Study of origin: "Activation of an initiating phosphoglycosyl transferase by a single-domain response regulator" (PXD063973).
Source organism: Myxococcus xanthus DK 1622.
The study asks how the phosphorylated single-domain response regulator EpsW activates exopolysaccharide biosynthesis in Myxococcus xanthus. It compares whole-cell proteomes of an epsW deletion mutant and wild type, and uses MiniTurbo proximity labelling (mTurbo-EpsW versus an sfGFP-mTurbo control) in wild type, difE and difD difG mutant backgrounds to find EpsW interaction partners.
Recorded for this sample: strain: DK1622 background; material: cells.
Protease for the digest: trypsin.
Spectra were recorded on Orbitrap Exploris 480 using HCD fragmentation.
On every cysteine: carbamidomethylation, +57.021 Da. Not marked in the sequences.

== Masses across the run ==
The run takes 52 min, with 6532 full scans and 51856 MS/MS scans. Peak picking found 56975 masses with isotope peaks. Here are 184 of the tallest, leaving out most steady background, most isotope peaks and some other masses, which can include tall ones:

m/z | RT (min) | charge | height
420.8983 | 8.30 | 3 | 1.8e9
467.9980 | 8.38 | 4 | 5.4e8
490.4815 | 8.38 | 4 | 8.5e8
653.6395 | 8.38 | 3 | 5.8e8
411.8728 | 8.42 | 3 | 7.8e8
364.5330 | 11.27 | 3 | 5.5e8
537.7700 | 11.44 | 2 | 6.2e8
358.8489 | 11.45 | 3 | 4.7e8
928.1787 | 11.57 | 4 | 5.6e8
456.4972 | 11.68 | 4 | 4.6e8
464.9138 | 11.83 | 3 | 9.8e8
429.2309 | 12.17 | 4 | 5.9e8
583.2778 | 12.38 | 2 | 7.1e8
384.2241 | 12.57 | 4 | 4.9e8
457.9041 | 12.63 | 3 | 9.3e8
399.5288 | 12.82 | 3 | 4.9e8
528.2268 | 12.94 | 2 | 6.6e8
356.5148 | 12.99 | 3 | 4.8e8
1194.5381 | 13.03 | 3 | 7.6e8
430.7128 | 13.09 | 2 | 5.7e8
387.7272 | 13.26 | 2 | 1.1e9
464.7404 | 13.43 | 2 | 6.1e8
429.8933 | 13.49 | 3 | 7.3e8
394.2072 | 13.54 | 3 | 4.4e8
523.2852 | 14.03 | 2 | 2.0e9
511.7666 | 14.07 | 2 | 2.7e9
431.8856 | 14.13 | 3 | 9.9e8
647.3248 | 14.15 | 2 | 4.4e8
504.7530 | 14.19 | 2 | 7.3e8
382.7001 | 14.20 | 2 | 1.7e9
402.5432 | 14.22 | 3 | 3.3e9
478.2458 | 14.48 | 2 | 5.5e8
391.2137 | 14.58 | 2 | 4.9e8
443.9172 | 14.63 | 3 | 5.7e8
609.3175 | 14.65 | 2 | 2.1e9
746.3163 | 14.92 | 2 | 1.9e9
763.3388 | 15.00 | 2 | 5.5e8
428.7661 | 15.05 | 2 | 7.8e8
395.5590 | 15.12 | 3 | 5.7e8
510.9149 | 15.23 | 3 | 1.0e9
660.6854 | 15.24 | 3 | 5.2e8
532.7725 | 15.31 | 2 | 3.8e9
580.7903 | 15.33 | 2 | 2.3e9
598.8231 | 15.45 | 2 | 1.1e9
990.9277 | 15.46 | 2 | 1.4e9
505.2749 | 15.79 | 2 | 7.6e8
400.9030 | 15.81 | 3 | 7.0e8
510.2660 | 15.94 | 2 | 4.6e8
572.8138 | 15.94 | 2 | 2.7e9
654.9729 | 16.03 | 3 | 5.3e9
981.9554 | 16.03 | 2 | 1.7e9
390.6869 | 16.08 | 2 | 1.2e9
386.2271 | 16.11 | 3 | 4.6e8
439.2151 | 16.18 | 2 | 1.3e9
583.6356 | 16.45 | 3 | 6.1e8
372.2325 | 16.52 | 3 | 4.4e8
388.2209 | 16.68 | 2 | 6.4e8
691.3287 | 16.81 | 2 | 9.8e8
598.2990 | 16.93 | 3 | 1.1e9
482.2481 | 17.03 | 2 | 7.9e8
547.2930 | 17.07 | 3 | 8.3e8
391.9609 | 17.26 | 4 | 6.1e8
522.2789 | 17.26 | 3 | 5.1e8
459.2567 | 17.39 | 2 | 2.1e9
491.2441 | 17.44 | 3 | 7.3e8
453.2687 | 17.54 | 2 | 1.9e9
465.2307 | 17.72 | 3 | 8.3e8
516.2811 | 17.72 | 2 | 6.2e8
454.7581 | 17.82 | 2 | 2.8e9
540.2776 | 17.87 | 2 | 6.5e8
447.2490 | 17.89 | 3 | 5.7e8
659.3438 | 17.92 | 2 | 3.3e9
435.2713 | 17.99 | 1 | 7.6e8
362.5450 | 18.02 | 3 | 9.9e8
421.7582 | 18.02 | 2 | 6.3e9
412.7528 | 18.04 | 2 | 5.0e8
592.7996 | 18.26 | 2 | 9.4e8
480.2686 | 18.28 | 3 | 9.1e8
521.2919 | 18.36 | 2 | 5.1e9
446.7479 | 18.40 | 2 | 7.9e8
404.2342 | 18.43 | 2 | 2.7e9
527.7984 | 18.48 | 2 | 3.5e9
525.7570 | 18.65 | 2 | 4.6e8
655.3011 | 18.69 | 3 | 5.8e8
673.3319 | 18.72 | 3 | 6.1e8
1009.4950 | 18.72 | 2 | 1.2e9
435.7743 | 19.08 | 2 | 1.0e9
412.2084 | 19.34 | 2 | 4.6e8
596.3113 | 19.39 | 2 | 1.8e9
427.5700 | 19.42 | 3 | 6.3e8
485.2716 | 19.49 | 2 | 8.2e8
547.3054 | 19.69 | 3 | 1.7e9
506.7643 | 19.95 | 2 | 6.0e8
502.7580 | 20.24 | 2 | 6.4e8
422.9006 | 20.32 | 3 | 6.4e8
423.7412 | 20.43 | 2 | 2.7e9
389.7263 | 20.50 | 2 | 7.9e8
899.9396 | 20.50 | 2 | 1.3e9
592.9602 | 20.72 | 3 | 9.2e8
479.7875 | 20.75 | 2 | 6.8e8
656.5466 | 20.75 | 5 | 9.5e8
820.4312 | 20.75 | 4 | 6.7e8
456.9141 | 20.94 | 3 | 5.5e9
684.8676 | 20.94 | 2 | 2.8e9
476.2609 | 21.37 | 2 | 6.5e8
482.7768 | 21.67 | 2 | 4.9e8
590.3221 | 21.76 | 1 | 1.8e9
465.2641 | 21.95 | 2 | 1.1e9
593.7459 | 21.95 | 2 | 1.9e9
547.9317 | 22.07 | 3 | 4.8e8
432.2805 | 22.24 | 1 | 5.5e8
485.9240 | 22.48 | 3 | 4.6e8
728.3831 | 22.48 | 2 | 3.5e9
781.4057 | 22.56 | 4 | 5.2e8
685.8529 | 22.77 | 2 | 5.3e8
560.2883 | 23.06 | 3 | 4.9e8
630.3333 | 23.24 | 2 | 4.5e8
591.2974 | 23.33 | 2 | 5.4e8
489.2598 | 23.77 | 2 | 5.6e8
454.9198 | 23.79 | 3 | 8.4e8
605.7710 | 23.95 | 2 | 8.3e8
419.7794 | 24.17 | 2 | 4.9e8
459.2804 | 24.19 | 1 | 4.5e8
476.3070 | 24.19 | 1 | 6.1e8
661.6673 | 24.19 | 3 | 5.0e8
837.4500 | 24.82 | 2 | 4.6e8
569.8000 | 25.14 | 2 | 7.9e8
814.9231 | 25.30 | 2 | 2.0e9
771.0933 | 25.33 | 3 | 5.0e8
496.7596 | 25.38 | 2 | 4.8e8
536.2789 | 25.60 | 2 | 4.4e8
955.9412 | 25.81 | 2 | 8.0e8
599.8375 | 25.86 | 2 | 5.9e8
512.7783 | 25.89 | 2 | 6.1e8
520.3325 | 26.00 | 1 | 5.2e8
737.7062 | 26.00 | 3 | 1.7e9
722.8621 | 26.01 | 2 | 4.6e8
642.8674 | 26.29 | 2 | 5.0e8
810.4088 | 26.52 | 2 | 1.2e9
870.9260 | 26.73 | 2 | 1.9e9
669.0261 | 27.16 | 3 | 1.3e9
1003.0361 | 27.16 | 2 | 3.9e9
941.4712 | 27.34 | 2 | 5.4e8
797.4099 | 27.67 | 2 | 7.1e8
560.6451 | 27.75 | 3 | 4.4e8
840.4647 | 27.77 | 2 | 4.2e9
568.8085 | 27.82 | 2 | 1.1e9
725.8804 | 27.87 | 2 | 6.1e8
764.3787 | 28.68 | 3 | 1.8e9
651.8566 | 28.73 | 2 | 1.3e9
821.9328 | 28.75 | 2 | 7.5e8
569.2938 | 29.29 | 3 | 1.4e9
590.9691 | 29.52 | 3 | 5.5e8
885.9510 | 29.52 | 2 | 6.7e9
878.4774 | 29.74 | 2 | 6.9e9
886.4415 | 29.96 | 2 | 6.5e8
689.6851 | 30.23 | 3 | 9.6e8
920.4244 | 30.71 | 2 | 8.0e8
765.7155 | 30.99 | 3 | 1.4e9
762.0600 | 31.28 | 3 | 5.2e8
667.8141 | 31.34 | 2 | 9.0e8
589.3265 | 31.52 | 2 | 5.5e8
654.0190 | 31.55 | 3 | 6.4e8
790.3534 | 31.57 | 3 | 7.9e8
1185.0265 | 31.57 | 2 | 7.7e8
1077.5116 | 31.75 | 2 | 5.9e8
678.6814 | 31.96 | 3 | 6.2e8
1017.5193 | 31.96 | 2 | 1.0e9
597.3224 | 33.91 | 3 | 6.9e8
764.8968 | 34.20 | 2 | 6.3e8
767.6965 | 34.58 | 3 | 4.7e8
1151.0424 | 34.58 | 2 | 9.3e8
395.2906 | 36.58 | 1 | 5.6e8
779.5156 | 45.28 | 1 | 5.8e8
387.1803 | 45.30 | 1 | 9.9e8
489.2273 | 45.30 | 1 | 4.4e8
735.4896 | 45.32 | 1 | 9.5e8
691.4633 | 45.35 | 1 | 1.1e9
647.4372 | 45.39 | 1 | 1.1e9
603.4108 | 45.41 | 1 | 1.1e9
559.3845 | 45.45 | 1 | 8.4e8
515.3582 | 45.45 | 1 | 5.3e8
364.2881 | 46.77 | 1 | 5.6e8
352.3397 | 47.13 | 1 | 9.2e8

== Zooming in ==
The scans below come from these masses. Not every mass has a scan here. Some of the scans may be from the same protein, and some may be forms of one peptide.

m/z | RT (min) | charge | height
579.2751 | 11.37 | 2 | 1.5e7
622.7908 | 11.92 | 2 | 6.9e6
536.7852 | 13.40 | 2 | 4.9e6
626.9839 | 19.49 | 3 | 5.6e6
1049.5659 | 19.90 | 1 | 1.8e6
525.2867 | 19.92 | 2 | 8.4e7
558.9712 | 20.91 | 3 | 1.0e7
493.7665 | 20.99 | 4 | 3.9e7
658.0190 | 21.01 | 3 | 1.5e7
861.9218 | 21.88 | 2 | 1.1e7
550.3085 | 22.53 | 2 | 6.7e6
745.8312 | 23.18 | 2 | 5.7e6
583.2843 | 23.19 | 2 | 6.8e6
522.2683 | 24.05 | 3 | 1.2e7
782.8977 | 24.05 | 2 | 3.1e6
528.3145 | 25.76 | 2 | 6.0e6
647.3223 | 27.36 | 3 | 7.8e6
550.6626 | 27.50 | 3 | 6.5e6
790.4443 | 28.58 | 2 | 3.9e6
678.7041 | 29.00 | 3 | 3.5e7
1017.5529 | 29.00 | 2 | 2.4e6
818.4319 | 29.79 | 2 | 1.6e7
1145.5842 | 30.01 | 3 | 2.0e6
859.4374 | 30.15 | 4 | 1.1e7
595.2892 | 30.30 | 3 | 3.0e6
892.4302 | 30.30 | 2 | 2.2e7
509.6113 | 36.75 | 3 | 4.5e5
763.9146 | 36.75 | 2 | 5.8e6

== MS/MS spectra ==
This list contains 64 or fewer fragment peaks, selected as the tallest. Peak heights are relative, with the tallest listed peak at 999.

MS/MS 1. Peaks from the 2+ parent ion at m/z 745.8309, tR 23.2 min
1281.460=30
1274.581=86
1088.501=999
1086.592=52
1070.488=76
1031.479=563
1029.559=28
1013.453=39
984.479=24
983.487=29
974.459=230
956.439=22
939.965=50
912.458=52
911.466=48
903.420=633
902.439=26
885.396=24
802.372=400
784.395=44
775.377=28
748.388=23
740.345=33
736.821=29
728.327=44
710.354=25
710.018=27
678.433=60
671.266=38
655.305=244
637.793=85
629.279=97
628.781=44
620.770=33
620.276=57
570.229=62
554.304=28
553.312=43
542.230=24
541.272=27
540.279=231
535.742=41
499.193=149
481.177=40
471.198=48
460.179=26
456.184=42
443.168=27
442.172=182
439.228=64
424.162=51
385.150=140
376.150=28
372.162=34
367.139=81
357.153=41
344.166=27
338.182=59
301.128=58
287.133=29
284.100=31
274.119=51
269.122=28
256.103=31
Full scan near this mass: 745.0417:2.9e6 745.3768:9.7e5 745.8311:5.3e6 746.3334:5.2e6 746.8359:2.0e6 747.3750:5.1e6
ID: ESWGGATFDTTYR
Confidence: 0.99
Also possible: -
Peak assignments:
m/z 274.119: int(SW)
m/z 287.133: int(GGAT)
m/z 301.128: int(WGG)
m/z 338.182: y2
m/z 385.150: b3-H2O
m/z 439.228: y3
m/z 442.172: b4-H2O
m/z 460.179: b4
m/z 499.193: b5-H2O
m/z 540.279: y4
m/z 570.229: b6-H2O
m/z 629.279: y11-NH3++
m/z 637.793: y11++
m/z 655.305: y5
m/z 736.821: precursor-H2O++
m/z 802.372: y6
m/z 903.420: y7
m/z 956.439: y8-H2O
m/z 974.459: y8
m/z 1031.479: y9
m/z 1070.488: y10-H2O
m/z 1088.501: y10
m/z 1274.581: y11

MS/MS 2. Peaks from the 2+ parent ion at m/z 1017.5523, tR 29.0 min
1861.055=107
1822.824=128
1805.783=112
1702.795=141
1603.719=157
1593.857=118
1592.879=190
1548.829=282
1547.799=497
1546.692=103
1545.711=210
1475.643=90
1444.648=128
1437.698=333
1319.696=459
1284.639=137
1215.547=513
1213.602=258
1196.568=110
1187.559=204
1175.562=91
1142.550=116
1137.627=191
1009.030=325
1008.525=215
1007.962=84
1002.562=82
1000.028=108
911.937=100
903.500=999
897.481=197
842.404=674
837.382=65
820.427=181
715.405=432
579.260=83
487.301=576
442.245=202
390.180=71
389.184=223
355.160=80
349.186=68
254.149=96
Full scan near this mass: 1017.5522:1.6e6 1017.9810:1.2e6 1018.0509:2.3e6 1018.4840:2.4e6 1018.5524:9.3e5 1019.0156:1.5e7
ID: VEGRPSASLPPLDLDALQR
Confidence: 0.90
Also possible: -
Peak assignments:
m/z 442.245: b4
m/z 487.301: y4
m/z 715.405: y6
m/z 897.481: b9
m/z 903.500: y17++
m/z 1009.030: precursor-NH3++
m/z 1137.627: y10
m/z 1319.696: b13
m/z 1547.799: b15
m/z 1592.879: y15

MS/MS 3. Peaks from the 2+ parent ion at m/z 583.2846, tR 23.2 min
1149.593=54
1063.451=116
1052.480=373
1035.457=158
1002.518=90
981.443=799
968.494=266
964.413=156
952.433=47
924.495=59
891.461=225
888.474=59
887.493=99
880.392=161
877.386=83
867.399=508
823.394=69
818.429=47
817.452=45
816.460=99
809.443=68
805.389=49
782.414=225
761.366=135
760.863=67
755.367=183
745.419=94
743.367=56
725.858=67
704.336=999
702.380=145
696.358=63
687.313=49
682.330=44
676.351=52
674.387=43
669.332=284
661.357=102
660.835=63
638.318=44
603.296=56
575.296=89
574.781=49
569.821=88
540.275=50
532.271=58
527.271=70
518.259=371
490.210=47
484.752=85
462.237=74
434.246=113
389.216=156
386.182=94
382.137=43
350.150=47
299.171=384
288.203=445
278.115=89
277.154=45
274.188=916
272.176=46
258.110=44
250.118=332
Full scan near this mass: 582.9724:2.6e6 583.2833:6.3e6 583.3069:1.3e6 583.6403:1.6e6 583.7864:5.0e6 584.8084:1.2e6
ID: LANYWEDVR
Confidence: 0.99
Also possible: -
Peak assignments:
m/z 250.118: int(NY-CO)
m/z 274.188: y2
m/z 278.115: int(NY)
m/z 299.171: b3
m/z 350.150: int(YW)
m/z 389.216: y3
m/z 462.237: b4
m/z 518.259: y4
m/z 687.313: y5-NH3
m/z 704.336: y5
m/z 867.399: y6
m/z 964.413: y7-NH3
m/z 981.443: y7
m/z 1035.457: y8-NH3
m/z 1052.480: y8

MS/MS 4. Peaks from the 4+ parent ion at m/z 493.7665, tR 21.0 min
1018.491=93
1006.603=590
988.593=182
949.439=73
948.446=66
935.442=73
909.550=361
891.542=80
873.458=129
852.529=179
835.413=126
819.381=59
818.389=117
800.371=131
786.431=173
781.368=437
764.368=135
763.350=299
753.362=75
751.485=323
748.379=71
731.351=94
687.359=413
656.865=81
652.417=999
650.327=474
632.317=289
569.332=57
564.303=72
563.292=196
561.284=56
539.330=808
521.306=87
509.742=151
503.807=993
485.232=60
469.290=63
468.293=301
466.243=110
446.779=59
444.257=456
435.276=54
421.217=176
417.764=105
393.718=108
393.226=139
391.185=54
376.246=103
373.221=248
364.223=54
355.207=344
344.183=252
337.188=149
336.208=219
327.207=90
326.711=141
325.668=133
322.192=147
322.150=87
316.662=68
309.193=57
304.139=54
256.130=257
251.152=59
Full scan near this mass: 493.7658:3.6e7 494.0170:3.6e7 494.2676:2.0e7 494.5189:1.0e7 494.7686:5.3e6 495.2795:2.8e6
ID: ANPSHVAASMPGTVIALHAK
Confidence: 0.99
Also possible: -
Peak assignments:
m/z 251.152: int(LH)
m/z 256.130: int(PGT)
m/z 304.139: int(PSH-H2O)
m/z 322.150: int(PSH)
m/z 326.711: y6++
m/z 336.208: y10+++
m/z 355.207: y3
m/z 376.246: y7++
m/z 393.226: int(ALHA)
m/z 417.764: y8-H2O++
m/z 421.217: int(PSHV)
m/z 435.276: int(IALH)
m/z 468.293: y4
m/z 503.807: y10++
m/z 539.330: y5
m/z 563.292: int(PSHVAA)
m/z 569.332: y11++
m/z 652.417: y6
m/z 731.351: b8-NH3
m/z 748.379: b8
m/z 751.485: y7
m/z 818.389: b9-NH3
m/z 835.413: b9
m/z 852.529: y8
m/z 891.542: y9-H2O
m/z 909.550: y9
m/z 948.446: b10-H2O
m/z 988.593: y10-H2O
m/z 1006.603: y10

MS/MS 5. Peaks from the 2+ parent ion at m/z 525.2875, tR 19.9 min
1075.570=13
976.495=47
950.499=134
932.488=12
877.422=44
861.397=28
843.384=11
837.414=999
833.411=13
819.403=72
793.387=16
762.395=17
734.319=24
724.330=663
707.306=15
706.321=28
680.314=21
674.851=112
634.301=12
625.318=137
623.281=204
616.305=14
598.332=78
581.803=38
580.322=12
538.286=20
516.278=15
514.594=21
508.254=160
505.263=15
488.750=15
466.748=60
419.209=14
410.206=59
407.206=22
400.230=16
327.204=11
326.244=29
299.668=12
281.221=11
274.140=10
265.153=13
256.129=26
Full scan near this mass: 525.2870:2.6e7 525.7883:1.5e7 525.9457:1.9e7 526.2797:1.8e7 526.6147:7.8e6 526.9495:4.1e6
ID: VLLTDTTMR
Confidence: 0.99
Also possible: -
Peak assignments:
m/z 326.244: b3
m/z 407.206: y3
m/z 410.206: y7-H2O++
m/z 419.209: y7++
m/z 466.748: y8-H2O++
m/z 508.254: y4
m/z 516.278: precursor-H2O++
m/z 623.281: y5
m/z 706.321: y6-H2O
m/z 707.306: y6-NH3
m/z 724.330: y6
m/z 819.403: y7-H2O
m/z 837.414: y7
m/z 932.488: y8-H2O
m/z 950.499: y8
Likely interfering peptide: NLVSSVVDKETQEK, charge 3, m/z 525.95; its peaks: b3 327.204, y4 505.263, y5 634.301, y6 762.395, y7 877.422, y8 976.495

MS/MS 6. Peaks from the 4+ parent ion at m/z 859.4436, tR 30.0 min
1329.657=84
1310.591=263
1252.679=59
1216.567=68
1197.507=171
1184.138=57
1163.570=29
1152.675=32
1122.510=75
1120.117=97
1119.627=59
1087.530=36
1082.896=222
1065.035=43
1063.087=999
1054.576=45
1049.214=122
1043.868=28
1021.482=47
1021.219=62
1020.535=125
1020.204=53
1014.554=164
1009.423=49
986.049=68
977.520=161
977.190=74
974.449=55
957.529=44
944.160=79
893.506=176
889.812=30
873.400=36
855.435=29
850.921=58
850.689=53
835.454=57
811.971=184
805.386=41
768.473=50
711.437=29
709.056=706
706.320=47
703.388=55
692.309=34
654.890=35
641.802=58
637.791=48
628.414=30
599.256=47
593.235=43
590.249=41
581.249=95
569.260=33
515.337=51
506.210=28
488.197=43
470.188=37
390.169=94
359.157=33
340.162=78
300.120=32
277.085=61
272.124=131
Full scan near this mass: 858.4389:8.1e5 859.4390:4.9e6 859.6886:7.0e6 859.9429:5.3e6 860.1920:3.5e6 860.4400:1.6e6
ID: STTSEVYYHEIPGGQYSNLRPQVAELGLLGR
Confidence: 0.90
Also possible: -
Peak assignments:
m/z 272.124: b3-H2O
m/z 340.162: int(PGGQ)
m/z 359.157: b4-H2O
m/z 488.197: b5-H2O
m/z 506.210: b5
m/z 515.337: y5
m/z 590.249: b10-H2O++
m/z 593.235: int(YYHE)
m/z 599.256: b10++
m/z 628.414: y6
m/z 654.890: y12++
m/z 709.056: y20+++
m/z 711.437: y13++
m/z 811.971: y15++
m/z 835.454: y23+++
m/z 889.812: y24+++
m/z 893.506: y16++
m/z 944.160: y25+++
m/z 957.529: y17++
m/z 977.190: y26+++
m/z 977.520: y18-NH3++
m/z 986.049: y18++
m/z 1014.554: y19++
m/z 1020.204: y27+++
m/z 1020.535: y27+++ iso1
m/z 1049.214: y28+++
m/z 1054.576: y20-NH3++
m/z 1063.087: y20++
m/z 1082.896: y29+++
m/z 1087.530: b30+++
m/z 1119.627: y21++
m/z 1152.675: y11
m/z 1184.138: y22++
m/z 1197.507: b10
m/z 1252.679: y23++
m/z 1310.591: b11

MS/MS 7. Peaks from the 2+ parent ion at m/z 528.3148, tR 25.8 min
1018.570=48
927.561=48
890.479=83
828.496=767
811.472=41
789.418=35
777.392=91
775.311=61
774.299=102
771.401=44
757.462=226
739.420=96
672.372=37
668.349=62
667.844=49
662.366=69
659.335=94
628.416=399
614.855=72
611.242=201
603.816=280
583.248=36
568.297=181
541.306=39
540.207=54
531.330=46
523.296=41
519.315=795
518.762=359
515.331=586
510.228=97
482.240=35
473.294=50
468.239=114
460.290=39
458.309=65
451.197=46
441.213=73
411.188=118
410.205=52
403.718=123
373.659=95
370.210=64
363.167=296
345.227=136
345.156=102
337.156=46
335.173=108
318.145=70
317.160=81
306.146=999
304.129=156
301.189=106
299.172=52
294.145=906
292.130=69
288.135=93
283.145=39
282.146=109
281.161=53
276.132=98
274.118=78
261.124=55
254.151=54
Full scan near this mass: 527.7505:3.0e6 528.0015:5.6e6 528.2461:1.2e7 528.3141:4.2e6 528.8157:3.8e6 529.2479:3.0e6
ID: QVAELGLLGR
Confidence: 0.99
Also possible: -
Peak assignments:
m/z 281.161: b3-H2O
m/z 282.146: b3-NH3
m/z 299.172: b3
m/z 345.227: y3
m/z 410.205: b4-H2O
m/z 411.188: b4-NH3
m/z 458.309: y4
m/z 515.331: y5
m/z 519.315: precursor-H2O++
m/z 523.296: b5-H2O
m/z 541.306: b5
m/z 628.416: y6
m/z 757.462: y7
m/z 811.472: y8-NH3
m/z 828.496: y8
m/z 927.561: y9

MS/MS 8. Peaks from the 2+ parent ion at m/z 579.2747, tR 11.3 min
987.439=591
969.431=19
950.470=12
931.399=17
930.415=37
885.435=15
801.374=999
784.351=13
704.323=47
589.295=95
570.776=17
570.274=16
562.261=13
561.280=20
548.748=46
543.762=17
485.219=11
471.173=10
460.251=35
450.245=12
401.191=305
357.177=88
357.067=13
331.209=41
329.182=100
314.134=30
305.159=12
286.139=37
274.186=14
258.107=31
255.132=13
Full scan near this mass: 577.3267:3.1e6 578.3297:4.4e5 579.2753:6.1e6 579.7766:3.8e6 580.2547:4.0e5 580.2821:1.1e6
ID: AVGEPDEEGVR
Confidence: 0.99
Also possible: -
Peak assignments:
m/z 274.186: y2
m/z 286.139: int(VGE)
m/z 329.182: a4
m/z 331.209: y3
m/z 357.177: b4
m/z 401.191: y7++
m/z 460.251: y4
m/z 471.173: int(EPDE)
m/z 485.219: y9-H2O++
m/z 543.762: y10++
m/z 570.274: precursor-H2O++
m/z 570.776: precursor-H2O++ iso1
m/z 589.295: y5
m/z 704.323: y6
m/z 784.351: y7-NH3
m/z 801.374: y7
m/z 930.415: y8
m/z 969.431: y9-H2O
m/z 987.439: y9

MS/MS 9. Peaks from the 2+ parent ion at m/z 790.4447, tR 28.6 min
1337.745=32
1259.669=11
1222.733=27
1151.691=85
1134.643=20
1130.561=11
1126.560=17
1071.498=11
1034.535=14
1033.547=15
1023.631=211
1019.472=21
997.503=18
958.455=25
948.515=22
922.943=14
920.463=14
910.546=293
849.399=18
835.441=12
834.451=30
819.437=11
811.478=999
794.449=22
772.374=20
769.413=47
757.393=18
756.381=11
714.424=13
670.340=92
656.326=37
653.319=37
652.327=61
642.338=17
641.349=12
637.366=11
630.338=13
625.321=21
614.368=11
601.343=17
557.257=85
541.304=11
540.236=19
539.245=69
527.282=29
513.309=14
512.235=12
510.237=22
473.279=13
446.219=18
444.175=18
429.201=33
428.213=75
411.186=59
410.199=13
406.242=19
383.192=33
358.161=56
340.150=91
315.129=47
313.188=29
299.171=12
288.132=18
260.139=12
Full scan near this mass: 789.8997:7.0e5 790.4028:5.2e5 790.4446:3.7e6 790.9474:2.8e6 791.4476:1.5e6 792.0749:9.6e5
ID: ELDAQLVPLQQAVR
Confidence: 0.99
Also possible: -
Peak assignments:
m/z 299.171: int(QAV)
m/z 313.188: int(AQL)
m/z 315.129: int(DAQ)
m/z 340.150: b3-H2O
m/z 358.161: b3
m/z 406.242: y7++
m/z 411.186: b4-H2O
m/z 428.213: int(LDAQ)
m/z 429.201: b4
m/z 473.279: y4
m/z 539.245: b5-H2O
m/z 540.236: b5-NH3
m/z 557.257: b5
m/z 601.343: y5
m/z 637.366: int(PLQQAV)
m/z 652.327: b6-H2O
m/z 653.319: b6-NH3
m/z 670.340: b6
m/z 714.424: y6
m/z 769.413: b7
m/z 794.449: y7-NH3
m/z 811.478: y7
m/z 910.546: y8
m/z 1023.631: y9
m/z 1151.691: y10
m/z 1222.733: y11
m/z 1337.745: y12

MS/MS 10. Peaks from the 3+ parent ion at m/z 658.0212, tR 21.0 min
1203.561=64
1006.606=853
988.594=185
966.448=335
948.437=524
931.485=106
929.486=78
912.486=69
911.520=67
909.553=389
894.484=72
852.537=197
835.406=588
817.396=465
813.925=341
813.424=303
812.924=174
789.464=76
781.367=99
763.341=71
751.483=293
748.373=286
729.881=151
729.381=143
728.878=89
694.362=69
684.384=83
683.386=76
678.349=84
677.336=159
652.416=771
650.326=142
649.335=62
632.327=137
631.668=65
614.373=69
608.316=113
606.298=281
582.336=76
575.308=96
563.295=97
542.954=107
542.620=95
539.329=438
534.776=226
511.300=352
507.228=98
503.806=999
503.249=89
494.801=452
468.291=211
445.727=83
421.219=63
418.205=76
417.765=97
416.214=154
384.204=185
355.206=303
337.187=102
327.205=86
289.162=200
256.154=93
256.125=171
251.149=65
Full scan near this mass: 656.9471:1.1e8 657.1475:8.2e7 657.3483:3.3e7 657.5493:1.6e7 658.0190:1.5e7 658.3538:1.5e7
Same neutral mass as scan 4, at another charge and at about the same time. The peaks in common include that scan's y4, y5, y6, y7, y8, y9, y10 and y10++.
ID: ANPSHVAASMPGTVIALHAK
Confidence: 0.99
Also possible: -
Peak assignments:
m/z 251.149: int(LH)
m/z 355.206: y3
m/z 417.765: y8-H2O++
m/z 418.205: b9++
m/z 421.219: int(PSHV)
m/z 468.291: y4
m/z 494.801: y10-H2O++
m/z 503.806: y10++
m/z 507.228: b5
m/z 539.329: y5
m/z 563.295: int(PSHVAA)
m/z 606.298: b6
m/z 652.416: y6
m/z 677.336: b7
m/z 748.373: b8
m/z 751.483: y7
m/z 817.396: b9-H2O
m/z 835.406: b9
m/z 852.537: y8
m/z 909.553: y9
m/z 948.437: b10-H2O
m/z 966.448: b10
m/z 988.594: y10-H2O
m/z 1006.606: y10
m/z 1203.561: b13-H2O

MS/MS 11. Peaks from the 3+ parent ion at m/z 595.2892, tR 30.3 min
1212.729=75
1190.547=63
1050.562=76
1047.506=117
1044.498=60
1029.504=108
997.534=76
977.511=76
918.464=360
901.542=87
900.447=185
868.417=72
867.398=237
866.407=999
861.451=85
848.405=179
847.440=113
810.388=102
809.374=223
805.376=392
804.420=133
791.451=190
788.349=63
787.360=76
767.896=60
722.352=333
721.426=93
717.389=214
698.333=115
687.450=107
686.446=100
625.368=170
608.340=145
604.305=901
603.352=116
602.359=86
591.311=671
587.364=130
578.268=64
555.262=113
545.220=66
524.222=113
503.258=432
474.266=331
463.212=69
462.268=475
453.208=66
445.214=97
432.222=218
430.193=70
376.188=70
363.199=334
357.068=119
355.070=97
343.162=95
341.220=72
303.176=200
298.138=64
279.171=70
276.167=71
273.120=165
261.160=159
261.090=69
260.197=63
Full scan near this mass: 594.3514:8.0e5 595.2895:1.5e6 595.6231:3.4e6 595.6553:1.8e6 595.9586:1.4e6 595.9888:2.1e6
ID: IFDSLNDLGSMEVSTR
Confidence: 0.99
Also possible: -
Peak assignments:
m/z 261.090: int(ME)
m/z 261.160: b2
m/z 276.167: y2
m/z 343.162: int(LND)
m/z 363.199: y3
m/z 376.188: b3
m/z 430.193: int(DSLN)
m/z 445.214: b4-H2O
m/z 462.268: y4
m/z 591.311: y5
m/z 722.352: y6
m/z 787.360: b7-H2O
m/z 788.349: b7-NH3
m/z 805.376: b7
m/z 866.407: y8
m/z 900.447: b8-H2O
m/z 918.464: b8
m/z 1044.498: b10-H2O
m/z 1190.547: y11-H2O
Likely interfering peptide: LNLQGVLEGGSLTAEQR, charge 3, m/z 595.65; its peaks: y2 303.176, b3 341.220, y3 432.222, y4 503.258, y5 604.305, b6 625.368, y6 717.389, y7 804.420, y10 1047.506

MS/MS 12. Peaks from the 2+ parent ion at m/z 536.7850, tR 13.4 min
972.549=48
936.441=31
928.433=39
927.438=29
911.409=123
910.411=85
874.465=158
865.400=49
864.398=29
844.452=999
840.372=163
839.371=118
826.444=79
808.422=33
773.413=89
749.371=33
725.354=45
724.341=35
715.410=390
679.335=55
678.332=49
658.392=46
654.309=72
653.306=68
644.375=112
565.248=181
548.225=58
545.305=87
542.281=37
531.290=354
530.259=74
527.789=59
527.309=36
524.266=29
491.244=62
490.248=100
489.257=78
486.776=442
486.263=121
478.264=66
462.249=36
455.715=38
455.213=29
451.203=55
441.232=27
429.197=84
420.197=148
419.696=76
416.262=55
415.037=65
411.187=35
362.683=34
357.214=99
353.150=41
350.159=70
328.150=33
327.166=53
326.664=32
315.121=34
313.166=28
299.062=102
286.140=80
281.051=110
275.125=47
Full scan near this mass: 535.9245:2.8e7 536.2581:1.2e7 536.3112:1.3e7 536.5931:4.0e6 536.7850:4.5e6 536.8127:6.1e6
ID: TPTELPASTR
Confidence: 0.99
Also possible: -
Peak assignments:
m/z 411.187: b4-H2O
m/z 429.197: b4
m/z 486.263: y9++
m/z 524.266: b5-H2O
m/z 527.789: precursor-H2O++
m/z 531.290: y5
m/z 542.281: b5
m/z 644.375: y6
m/z 773.413: y7
m/z 874.465: y8
Likely interfering peptide: QLQHYADALNTHHG, charge 3, m/z 535.59; its peaks: y3 350.159, y4 451.203, y5 565.248, y6 678.332, y7 749.371, y8 864.398, b8 927.438

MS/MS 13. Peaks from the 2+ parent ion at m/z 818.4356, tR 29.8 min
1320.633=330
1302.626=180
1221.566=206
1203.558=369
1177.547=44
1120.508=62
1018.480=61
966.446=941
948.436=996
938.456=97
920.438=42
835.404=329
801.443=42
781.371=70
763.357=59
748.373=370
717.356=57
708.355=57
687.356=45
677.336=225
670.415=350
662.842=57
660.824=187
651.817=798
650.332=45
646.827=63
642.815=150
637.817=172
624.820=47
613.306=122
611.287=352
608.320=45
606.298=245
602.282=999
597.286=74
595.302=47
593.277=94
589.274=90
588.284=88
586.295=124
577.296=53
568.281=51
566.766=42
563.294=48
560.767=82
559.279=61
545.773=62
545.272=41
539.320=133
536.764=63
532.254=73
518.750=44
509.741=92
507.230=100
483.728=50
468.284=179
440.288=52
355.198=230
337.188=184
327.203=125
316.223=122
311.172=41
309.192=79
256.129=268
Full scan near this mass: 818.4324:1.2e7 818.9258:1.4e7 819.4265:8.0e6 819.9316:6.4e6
Compared with scan 4, this peptide measures about 336.18 Da lighter. Shared peaks include that scan's b8 and b9. Moved by the same mass: that scan's y10 to 670.415 (y7 here).
ID: ANPSHVAASMPGTVIAL
Confidence: 0.90
Also possible: -
Peak assignments:
m/z 256.129: int(PGT)
m/z 316.223: y3
m/z 355.198: int(PGTV)
m/z 468.284: int(PGTVI)
m/z 483.728: b10++
m/z 507.230: b5
m/z 532.254: b11++
m/z 539.320: int(PGTVIA)
m/z 560.767: b12++
m/z 563.294: int(PSHVAA)
m/z 588.284: b6-H2O
m/z 589.274: b6-NH3
m/z 602.282: b13-H2O++
m/z 606.298: b6
m/z 611.287: b13++
m/z 651.817: b14-H2O++
m/z 660.824: b14++
m/z 670.415: y7
m/z 677.336: b7
m/z 708.355: b15-H2O++
m/z 717.356: b15++
m/z 748.373: b8
m/z 835.404: b9
m/z 938.456: a10
m/z 948.436: b10-H2O
m/z 966.446: b10
m/z 1203.558: b13-H2O
m/z 1221.566: b13
m/z 1302.626: b14-H2O
m/z 1320.633: b14

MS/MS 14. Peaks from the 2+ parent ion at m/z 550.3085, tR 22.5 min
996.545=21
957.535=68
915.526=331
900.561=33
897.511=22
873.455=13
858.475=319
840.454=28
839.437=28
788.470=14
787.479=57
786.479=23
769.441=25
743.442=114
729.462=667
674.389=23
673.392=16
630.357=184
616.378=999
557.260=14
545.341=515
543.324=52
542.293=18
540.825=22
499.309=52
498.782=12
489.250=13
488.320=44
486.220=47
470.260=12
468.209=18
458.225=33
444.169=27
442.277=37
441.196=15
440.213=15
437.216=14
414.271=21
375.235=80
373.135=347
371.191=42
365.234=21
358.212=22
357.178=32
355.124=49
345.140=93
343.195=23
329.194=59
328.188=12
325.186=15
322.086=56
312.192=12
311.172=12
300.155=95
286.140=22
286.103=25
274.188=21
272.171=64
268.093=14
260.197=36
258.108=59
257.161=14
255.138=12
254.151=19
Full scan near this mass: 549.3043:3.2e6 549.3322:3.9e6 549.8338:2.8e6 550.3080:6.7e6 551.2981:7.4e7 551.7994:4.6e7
ID: AAVDLSTLGPR
Confidence: 0.99
Also possible: -
Peak assignments:
m/z 272.171: y2
m/z 329.194: y3
m/z 357.178: b4
m/z 442.277: y4
m/z 470.260: b5
m/z 543.324: y5
m/z 630.357: y6
m/z 743.442: y7
m/z 840.454: y8-H2O
m/z 858.475: y8
m/z 957.535: y9

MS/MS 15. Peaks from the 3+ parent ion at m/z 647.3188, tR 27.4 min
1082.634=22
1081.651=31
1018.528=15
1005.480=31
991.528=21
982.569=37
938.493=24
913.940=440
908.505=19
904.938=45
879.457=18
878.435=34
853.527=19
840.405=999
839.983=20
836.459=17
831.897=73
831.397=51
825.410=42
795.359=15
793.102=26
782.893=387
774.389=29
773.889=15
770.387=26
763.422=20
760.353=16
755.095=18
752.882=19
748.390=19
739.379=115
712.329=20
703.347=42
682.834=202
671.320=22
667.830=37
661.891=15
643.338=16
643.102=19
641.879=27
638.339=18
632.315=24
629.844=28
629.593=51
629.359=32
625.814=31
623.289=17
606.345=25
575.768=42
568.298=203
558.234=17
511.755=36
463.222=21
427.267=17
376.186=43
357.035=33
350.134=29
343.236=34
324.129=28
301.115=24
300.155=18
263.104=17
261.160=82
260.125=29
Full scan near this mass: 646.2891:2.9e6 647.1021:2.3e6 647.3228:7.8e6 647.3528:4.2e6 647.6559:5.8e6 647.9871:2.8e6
ID: IFDSLNDLGSMEVSTRR
Confidence: 0.90
Also possible: -
Peak assignments:
m/z 261.160: b2
m/z 263.104: int(FD)
m/z 350.134: int(FDS)
m/z 376.186: b3
m/z 463.222: b4
m/z 511.755: y9++
m/z 568.298: y10++
m/z 625.814: y11++
m/z 682.834: y12++
m/z 739.379: y13++
m/z 773.889: y14-H2O++
m/z 782.893: y14++
m/z 831.397: y15-H2O++
m/z 831.897: y15-NH3++
m/z 840.405: y15++
m/z 904.938: y16-H2O++
m/z 913.940: y16++
m/z 1005.480: y9-NH3
Likely interfering peptide: AHDYALVHQDIAAVVEASRPVPVK, charge 4, m/z 647.10; its peaks: b3 324.129, y3 343.236, b5 558.234, b6 671.320, b7 770.387, y8 853.527, y9 982.569

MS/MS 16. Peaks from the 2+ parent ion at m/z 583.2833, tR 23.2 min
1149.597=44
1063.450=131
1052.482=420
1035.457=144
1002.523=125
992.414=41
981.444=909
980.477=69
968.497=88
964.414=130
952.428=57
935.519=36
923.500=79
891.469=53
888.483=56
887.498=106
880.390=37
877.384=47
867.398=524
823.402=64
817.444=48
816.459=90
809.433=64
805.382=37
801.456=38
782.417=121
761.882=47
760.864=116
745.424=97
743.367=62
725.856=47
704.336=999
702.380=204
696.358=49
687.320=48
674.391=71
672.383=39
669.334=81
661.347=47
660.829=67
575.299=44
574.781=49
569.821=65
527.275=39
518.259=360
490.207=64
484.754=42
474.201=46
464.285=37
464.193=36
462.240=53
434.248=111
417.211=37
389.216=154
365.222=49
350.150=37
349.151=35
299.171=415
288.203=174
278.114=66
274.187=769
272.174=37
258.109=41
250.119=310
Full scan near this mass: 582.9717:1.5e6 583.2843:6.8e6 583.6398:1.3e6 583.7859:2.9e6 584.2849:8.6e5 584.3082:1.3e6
Same precursor as scan 3 and at about the same time. The peaks in common include scan 3's b4, y2, y3, y4, y5, y6, y7 and y8.
ID: LANYWEDVR
Confidence: 0.99
Also possible: -
Peak assignments:
m/z 250.119: int(NY-CO)
m/z 274.187: y2
m/z 278.114: int(NY)
m/z 299.171: b3
m/z 349.151: int(ANY)
m/z 350.150: int(YW)
m/z 389.216: y3
m/z 462.240: b4
m/z 464.193: int(NYW)
m/z 518.259: y4
m/z 574.781: precursor-NH3++
m/z 687.320: y5-NH3
m/z 704.336: y5
m/z 867.398: y6
m/z 964.414: y7-NH3
m/z 981.444: y7
m/z 1035.457: y8-NH3
m/z 1052.482: y8

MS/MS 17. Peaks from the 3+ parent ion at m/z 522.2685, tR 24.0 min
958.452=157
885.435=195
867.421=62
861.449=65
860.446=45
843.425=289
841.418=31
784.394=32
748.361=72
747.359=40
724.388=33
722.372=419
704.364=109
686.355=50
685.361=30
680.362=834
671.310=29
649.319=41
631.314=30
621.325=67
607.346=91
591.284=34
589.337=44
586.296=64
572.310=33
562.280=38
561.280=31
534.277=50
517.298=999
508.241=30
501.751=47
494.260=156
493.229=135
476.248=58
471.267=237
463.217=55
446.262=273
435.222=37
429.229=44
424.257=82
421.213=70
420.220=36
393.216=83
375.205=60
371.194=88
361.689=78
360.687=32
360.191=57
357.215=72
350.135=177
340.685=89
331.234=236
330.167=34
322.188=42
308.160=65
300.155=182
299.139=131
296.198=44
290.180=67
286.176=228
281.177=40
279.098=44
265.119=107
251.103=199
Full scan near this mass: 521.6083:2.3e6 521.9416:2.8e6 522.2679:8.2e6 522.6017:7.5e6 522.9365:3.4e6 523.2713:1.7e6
ID: TKYTLDYYADLAK
Confidence: 0.99
Also possible: -
Peak assignments:
m/z 251.103: int(DY-CO)
m/z 265.119: int(YT)
m/z 279.098: int(DY)
m/z 300.155: int(ADL)
m/z 330.167: int(TLD)
m/z 331.234: y3
m/z 340.685: y6++
m/z 350.135: int(YAD)
m/z 361.689: b6++
m/z 371.194: int(ADLA)
m/z 375.205: b3-H2O
m/z 393.216: b3
m/z 446.262: y4
m/z 463.217: int(YADL)
m/z 476.248: b4-H2O
m/z 493.229: int(YTLD)
m/z 494.260: b4
m/z 517.298: y5
m/z 589.337: b5-H2O
m/z 607.346: b5
m/z 680.362: y6
m/z 704.364: b6-H2O
m/z 722.372: b6
m/z 843.425: y7
m/z 867.421: b7-H2O
m/z 885.435: b7
m/z 958.452: y8

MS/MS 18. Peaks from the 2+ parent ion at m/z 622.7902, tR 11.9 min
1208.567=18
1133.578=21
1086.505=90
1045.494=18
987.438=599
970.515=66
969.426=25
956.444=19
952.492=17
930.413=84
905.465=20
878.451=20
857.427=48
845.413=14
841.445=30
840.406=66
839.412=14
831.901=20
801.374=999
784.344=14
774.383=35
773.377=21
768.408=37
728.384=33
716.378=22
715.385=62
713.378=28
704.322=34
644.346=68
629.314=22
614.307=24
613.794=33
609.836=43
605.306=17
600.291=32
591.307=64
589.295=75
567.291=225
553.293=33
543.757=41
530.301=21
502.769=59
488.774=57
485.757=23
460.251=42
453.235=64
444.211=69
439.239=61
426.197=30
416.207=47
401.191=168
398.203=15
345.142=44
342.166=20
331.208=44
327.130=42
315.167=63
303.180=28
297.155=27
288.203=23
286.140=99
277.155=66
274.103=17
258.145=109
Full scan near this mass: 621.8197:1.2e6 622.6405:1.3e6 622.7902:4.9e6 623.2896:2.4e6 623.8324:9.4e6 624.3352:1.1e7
Compared with scan 8, the neutral mass is about 87.03 Da heavier. The peaks in common include scan 8's y4, y5, y6, y7, y7++, y8, y9 and y10++. Shifted by that mass: that scan's b4 to 444.211 (b5 here).
ID: SAVGEPDEEGVR
Confidence: 0.99
Also possible: -
Peak assignments:
m/z 258.145: b3
m/z 286.140: int(VGE)
m/z 297.155: b4-H2O
m/z 315.167: b4
m/z 331.208: y3
m/z 401.191: y7++
m/z 426.197: b5-H2O
m/z 444.211: b5
m/z 460.251: y4
m/z 543.757: y10++
m/z 589.295: y5
m/z 704.322: y6
m/z 784.344: y7-NH3
m/z 801.374: y7
m/z 930.413: y8
m/z 969.426: y9-H2O
m/z 987.438: y9
m/z 1086.505: y10

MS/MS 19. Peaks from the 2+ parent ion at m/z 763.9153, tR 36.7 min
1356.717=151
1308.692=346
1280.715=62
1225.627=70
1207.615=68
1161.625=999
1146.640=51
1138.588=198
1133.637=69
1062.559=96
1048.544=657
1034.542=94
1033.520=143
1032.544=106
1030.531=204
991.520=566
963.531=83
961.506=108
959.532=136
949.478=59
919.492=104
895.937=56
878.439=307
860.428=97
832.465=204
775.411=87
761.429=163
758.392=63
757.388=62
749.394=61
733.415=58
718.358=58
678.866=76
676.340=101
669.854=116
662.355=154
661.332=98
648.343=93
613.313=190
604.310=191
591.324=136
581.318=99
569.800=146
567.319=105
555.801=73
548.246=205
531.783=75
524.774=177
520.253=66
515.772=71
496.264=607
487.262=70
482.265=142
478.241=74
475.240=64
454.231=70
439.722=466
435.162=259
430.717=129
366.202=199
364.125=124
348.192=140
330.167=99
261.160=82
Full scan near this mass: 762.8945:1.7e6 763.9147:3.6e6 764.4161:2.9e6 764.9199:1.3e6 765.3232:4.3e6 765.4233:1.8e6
ID: VAPATAHLASELFSL
Confidence: 0.99
Also possible: -
Peak assignments:
m/z 330.167: int(SEL)
m/z 348.192: y3-H2O
m/z 366.202: y3
m/z 478.241: int(PATAH)
m/z 515.772: b11-H2O++
m/z 524.774: b11++
m/z 581.318: b12++
m/z 591.324: int(PATAHL)
m/z 648.343: b7
m/z 669.854: y13-H2O++
m/z 678.866: y13++
m/z 761.429: b8
m/z 832.465: b9
m/z 919.492: b10
m/z 1030.531: b11-H2O
m/z 1048.544: b11
m/z 1133.637: a12
m/z 1161.625: b12
m/z 1308.692: b13
m/z 1356.717: y13

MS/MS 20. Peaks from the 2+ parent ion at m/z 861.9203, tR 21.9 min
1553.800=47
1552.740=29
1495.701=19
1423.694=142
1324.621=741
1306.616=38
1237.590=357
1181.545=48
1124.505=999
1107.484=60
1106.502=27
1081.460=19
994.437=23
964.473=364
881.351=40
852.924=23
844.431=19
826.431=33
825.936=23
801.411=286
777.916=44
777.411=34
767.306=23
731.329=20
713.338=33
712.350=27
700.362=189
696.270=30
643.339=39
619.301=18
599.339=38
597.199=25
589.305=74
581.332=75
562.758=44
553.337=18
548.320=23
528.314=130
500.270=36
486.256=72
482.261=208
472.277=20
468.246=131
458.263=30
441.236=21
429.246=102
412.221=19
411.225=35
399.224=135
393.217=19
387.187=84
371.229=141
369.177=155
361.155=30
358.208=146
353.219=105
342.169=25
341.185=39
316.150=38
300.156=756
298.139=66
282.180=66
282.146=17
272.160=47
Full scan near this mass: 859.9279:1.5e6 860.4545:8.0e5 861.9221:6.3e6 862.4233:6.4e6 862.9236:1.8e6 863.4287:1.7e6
ID: VAEVSICYTGDVANPK
Confidence: 0.99
Also possible: -
Peak assignments:
m/z 272.160: a3
m/z 282.146: b3-H2O
m/z 298.139: int(EVS-H2O)
m/z 300.156: b3
m/z 316.150: int(EVS)
m/z 341.185: y3-NH3
m/z 358.208: y3
m/z 361.155: int(SIC)
m/z 371.229: a4
m/z 387.187: int(AEVS)
m/z 399.224: b4
m/z 412.221: y4-NH3
m/z 429.246: y4
m/z 458.263: a5
m/z 468.246: b5-H2O
m/z 486.256: b5
m/z 528.314: y5
m/z 562.758: y10++
m/z 581.332: b6-H2O
m/z 599.339: b6
m/z 619.301: y11++
m/z 643.339: y6
m/z 700.362: y7
m/z 712.350: y13++
m/z 801.411: y8
m/z 852.924: precursor-H2O++
m/z 964.473: y9
m/z 1106.502: y10-H2O
m/z 1107.484: y10-NH3
m/z 1124.505: y10
m/z 1237.590: y11
m/z 1306.616: y12-H2O
m/z 1324.621: y12
m/z 1423.694: y13
m/z 1552.740: y14

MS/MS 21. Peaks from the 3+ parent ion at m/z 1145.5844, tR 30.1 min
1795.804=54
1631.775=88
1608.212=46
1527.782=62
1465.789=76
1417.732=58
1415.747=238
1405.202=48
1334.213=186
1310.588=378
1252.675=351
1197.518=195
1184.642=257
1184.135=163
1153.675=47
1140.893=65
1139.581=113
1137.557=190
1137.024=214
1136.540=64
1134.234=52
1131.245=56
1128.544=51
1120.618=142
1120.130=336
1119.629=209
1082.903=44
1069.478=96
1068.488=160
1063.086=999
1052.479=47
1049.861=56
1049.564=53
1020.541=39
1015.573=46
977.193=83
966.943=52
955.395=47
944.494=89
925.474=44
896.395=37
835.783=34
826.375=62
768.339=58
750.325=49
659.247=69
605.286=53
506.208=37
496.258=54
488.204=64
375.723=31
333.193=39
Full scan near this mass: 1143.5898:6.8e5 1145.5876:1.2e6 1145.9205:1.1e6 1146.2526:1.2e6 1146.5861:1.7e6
Same neutral mass as scan 6, in a different charge state and at about the same time. The peaks in common include that scan's b5, b10, b11, y20++, y21++, y22++, y23++ and y29+++.
ID: STTSEVYYHEIPGGQYSNLRPQVAELGLLGR
Confidence: 0.60
Also possible: -
Peak assignments:
m/z 488.204: b5-H2O
m/z 506.208: b5
m/z 605.286: b6
m/z 750.325: b7-H2O
m/z 768.339: b7
m/z 1063.086: y20++
m/z 1068.488: b9
m/z 1082.903: y29+++
m/z 1119.629: y21++
m/z 1120.130: y21++ iso1
m/z 1139.581: precursor-H2O+++
m/z 1184.135: y22++
m/z 1184.642: y22++ iso1
m/z 1197.518: b10
m/z 1252.675: y23++
m/z 1310.588: b11
m/z 1334.213: y24++
m/z 1415.747: y25++
m/z 1631.775: b15-H2O
m/z 1795.804: b16-NH3

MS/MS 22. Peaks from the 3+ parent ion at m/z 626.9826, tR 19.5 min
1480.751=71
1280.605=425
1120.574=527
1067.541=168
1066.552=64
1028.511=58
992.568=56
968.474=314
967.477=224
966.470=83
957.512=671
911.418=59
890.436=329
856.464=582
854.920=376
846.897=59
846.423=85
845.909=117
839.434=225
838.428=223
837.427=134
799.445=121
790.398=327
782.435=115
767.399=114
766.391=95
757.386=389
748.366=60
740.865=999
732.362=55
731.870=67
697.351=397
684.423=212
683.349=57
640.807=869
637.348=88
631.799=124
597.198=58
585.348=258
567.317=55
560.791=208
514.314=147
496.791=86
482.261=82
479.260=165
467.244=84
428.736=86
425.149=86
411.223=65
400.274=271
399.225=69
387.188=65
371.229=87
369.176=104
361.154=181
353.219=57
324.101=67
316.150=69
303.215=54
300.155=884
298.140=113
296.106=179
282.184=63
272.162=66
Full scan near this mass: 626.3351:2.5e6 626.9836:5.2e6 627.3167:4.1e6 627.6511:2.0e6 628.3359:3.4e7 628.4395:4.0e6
Relative to scan 20, the neutral mass is about 156.10 Da heavier. The peaks in common include scan 20's b3 and b4. Shifted by that mass: scan 20's y3 to 514.314 (y4 here), y4 to 585.348 (y5 here), y5 to 684.423 (y6 here), y6 to 799.445 (y7 here), y7 to 856.464 (y8 here).
ID: VAEVSICYTGDVANPKR
Confidence: 0.99
Also possible: -
Peak assignments:
m/z 272.162: a3
m/z 296.106: int(CY-CO)
m/z 298.140: int(EVS-H2O)
m/z 300.155: b3
m/z 303.215: y2
m/z 316.150: int(EVS)
m/z 324.101: int(CY)
m/z 361.154: int(SIC)
m/z 371.229: a4
m/z 387.188: int(AEVS)
m/z 399.225: b4
m/z 425.149: int(CYT)
m/z 428.736: y8++
m/z 479.260: y9++
m/z 514.314: y4
m/z 560.791: y10++
m/z 585.348: y5
m/z 631.799: y11-H2O++
m/z 640.807: y11++
m/z 684.423: y6
m/z 697.351: y12++
m/z 740.865: y13++
m/z 790.398: y14++
m/z 799.445: y7
m/z 839.434: y8-NH3
m/z 845.909: y15-H2O++
m/z 854.920: y15++
m/z 856.464: y8
m/z 890.436: y16++
m/z 957.512: y9
m/z 1120.574: y10
m/z 1280.605: y11

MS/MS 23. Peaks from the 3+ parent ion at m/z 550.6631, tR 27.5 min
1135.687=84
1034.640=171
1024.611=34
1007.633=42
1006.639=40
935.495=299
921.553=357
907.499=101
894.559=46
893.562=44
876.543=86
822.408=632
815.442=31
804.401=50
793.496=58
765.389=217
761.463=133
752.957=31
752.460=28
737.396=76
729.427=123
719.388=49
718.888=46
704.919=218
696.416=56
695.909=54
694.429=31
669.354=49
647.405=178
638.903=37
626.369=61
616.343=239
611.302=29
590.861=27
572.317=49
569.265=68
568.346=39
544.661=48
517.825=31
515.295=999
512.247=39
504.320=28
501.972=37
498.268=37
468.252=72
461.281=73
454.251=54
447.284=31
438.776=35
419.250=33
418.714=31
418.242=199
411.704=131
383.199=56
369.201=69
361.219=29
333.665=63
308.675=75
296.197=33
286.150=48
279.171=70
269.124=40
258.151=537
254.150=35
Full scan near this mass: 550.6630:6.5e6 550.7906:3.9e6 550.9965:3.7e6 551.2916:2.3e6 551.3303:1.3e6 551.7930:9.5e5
ID: GALDLRPVVLTPGVSR
Confidence: 0.99
Also possible: -
Peak assignments:
m/z 254.150: int(PGV)
m/z 258.151: y5++
m/z 296.197: int(PVV)
m/z 308.675: y6++
m/z 361.219: y3
m/z 418.242: y4
m/z 461.281: b9++
m/z 498.268: y5-NH3
m/z 515.295: y5
m/z 517.825: b10++
m/z 544.661: precursor-H2O+++
m/z 568.346: b11++
m/z 590.861: y11++
m/z 616.343: y6
m/z 626.369: b6
m/z 647.405: y12++
m/z 695.909: y13-H2O++
m/z 696.416: y13-H2O++ iso1
m/z 704.919: y13++
m/z 729.427: y7
m/z 752.460: y14-H2O++
m/z 752.957: y14-H2O++ iso1
m/z 761.463: y14++
m/z 893.562: a9
m/z 894.559: a9 iso1
m/z 921.553: b9
m/z 1006.639: a10
m/z 1024.611: y10
m/z 1034.640: b10
m/z 1135.687: b11

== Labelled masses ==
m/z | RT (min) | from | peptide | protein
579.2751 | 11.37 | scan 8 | AVGEPDEEGVR | pyc
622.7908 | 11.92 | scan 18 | SAVGEPDEEGVR | pyc
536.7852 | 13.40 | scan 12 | TPTELPASTR | Vegetative protein (Q1CVW0)
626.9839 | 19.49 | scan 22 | VAEVSICYTGDVANPKR | pyc
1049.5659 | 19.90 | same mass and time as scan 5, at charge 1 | VLLTDTTMR | pyc
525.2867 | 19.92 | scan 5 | VLLTDTTMR | pyc
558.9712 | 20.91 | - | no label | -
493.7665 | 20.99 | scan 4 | ANPSHVAASMPGTVIALHAK | pyc
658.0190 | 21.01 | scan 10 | ANPSHVAASMPGTVIALHAK | pyc
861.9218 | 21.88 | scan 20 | VAEVSICYTGDVANPK | pyc
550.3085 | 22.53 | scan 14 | AAVDLSTLGPR | rph
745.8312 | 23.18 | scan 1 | ESWGGATFDTTYR | pyc
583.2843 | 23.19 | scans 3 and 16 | LANYWEDVR | pyc
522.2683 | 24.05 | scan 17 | TKYTLDYYADLAK | pyc
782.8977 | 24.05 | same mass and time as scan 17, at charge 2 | TKYTLDYYADLAK | pyc
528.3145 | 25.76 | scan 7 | QVAELGLLGR | pyc
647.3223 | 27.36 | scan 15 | IFDSLNDLGSMEVSTRR | pyc
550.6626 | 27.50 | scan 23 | GALDLRPVVLTPGVSR | rph
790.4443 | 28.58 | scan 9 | ELDAQLVPLQQAVR | Vegetative protein (Q1CVW0)
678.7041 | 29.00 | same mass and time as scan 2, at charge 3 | VEGRPSASLPPLDLDALQR | pyc
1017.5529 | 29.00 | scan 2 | VEGRPSASLPPLDLDALQR | pyc
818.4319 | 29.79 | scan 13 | ANPSHVAASMPGTVIAL | pyc
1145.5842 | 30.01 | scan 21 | STTSEVYYHEIPGGQYSNLRPQVAELGLLGR (uncertain) | pyc, if the peptide is right
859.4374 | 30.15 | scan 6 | STTSEVYYHEIPGGQYSNLRPQVAELGLLGR | pyc
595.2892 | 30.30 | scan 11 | IFDSLNDLGSMEVSTR | pyc
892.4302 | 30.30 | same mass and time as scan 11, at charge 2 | IFDSLNDLGSMEVSTR | pyc
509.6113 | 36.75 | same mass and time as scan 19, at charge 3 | VAPATAHLASELFSL | pyc
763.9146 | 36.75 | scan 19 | VAPATAHLASELFSL | pyc

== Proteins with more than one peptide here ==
- Scans 1, 2, 3, 4, 5, 6, 7, 8, 10, 11, 13, 15, 16, 17, 18, 19, 20 and 22: 16 peptides of Pyruvate carboxylase (pyc, Q1D5L2). These scans cover residues 539-547, 566-593, 652-668, 675-704, 809-817, 829-859, 960-978, 1049-1060 and 1093-1112 of its 1164 residues. Scan 21 may belong here too.
- Scans 9 and 12: 2 peptides of Vegetative protein (MXAN_7355, Q1CVW0). These scans cover residues 14-27 and 61-70 of its 264 residues.
- Scans 14 and 23: 2 peptides of Ribonuclease PH (rph, Q1DAT4). These scans cover residues 7-22 and 100-110 of its 237 residues.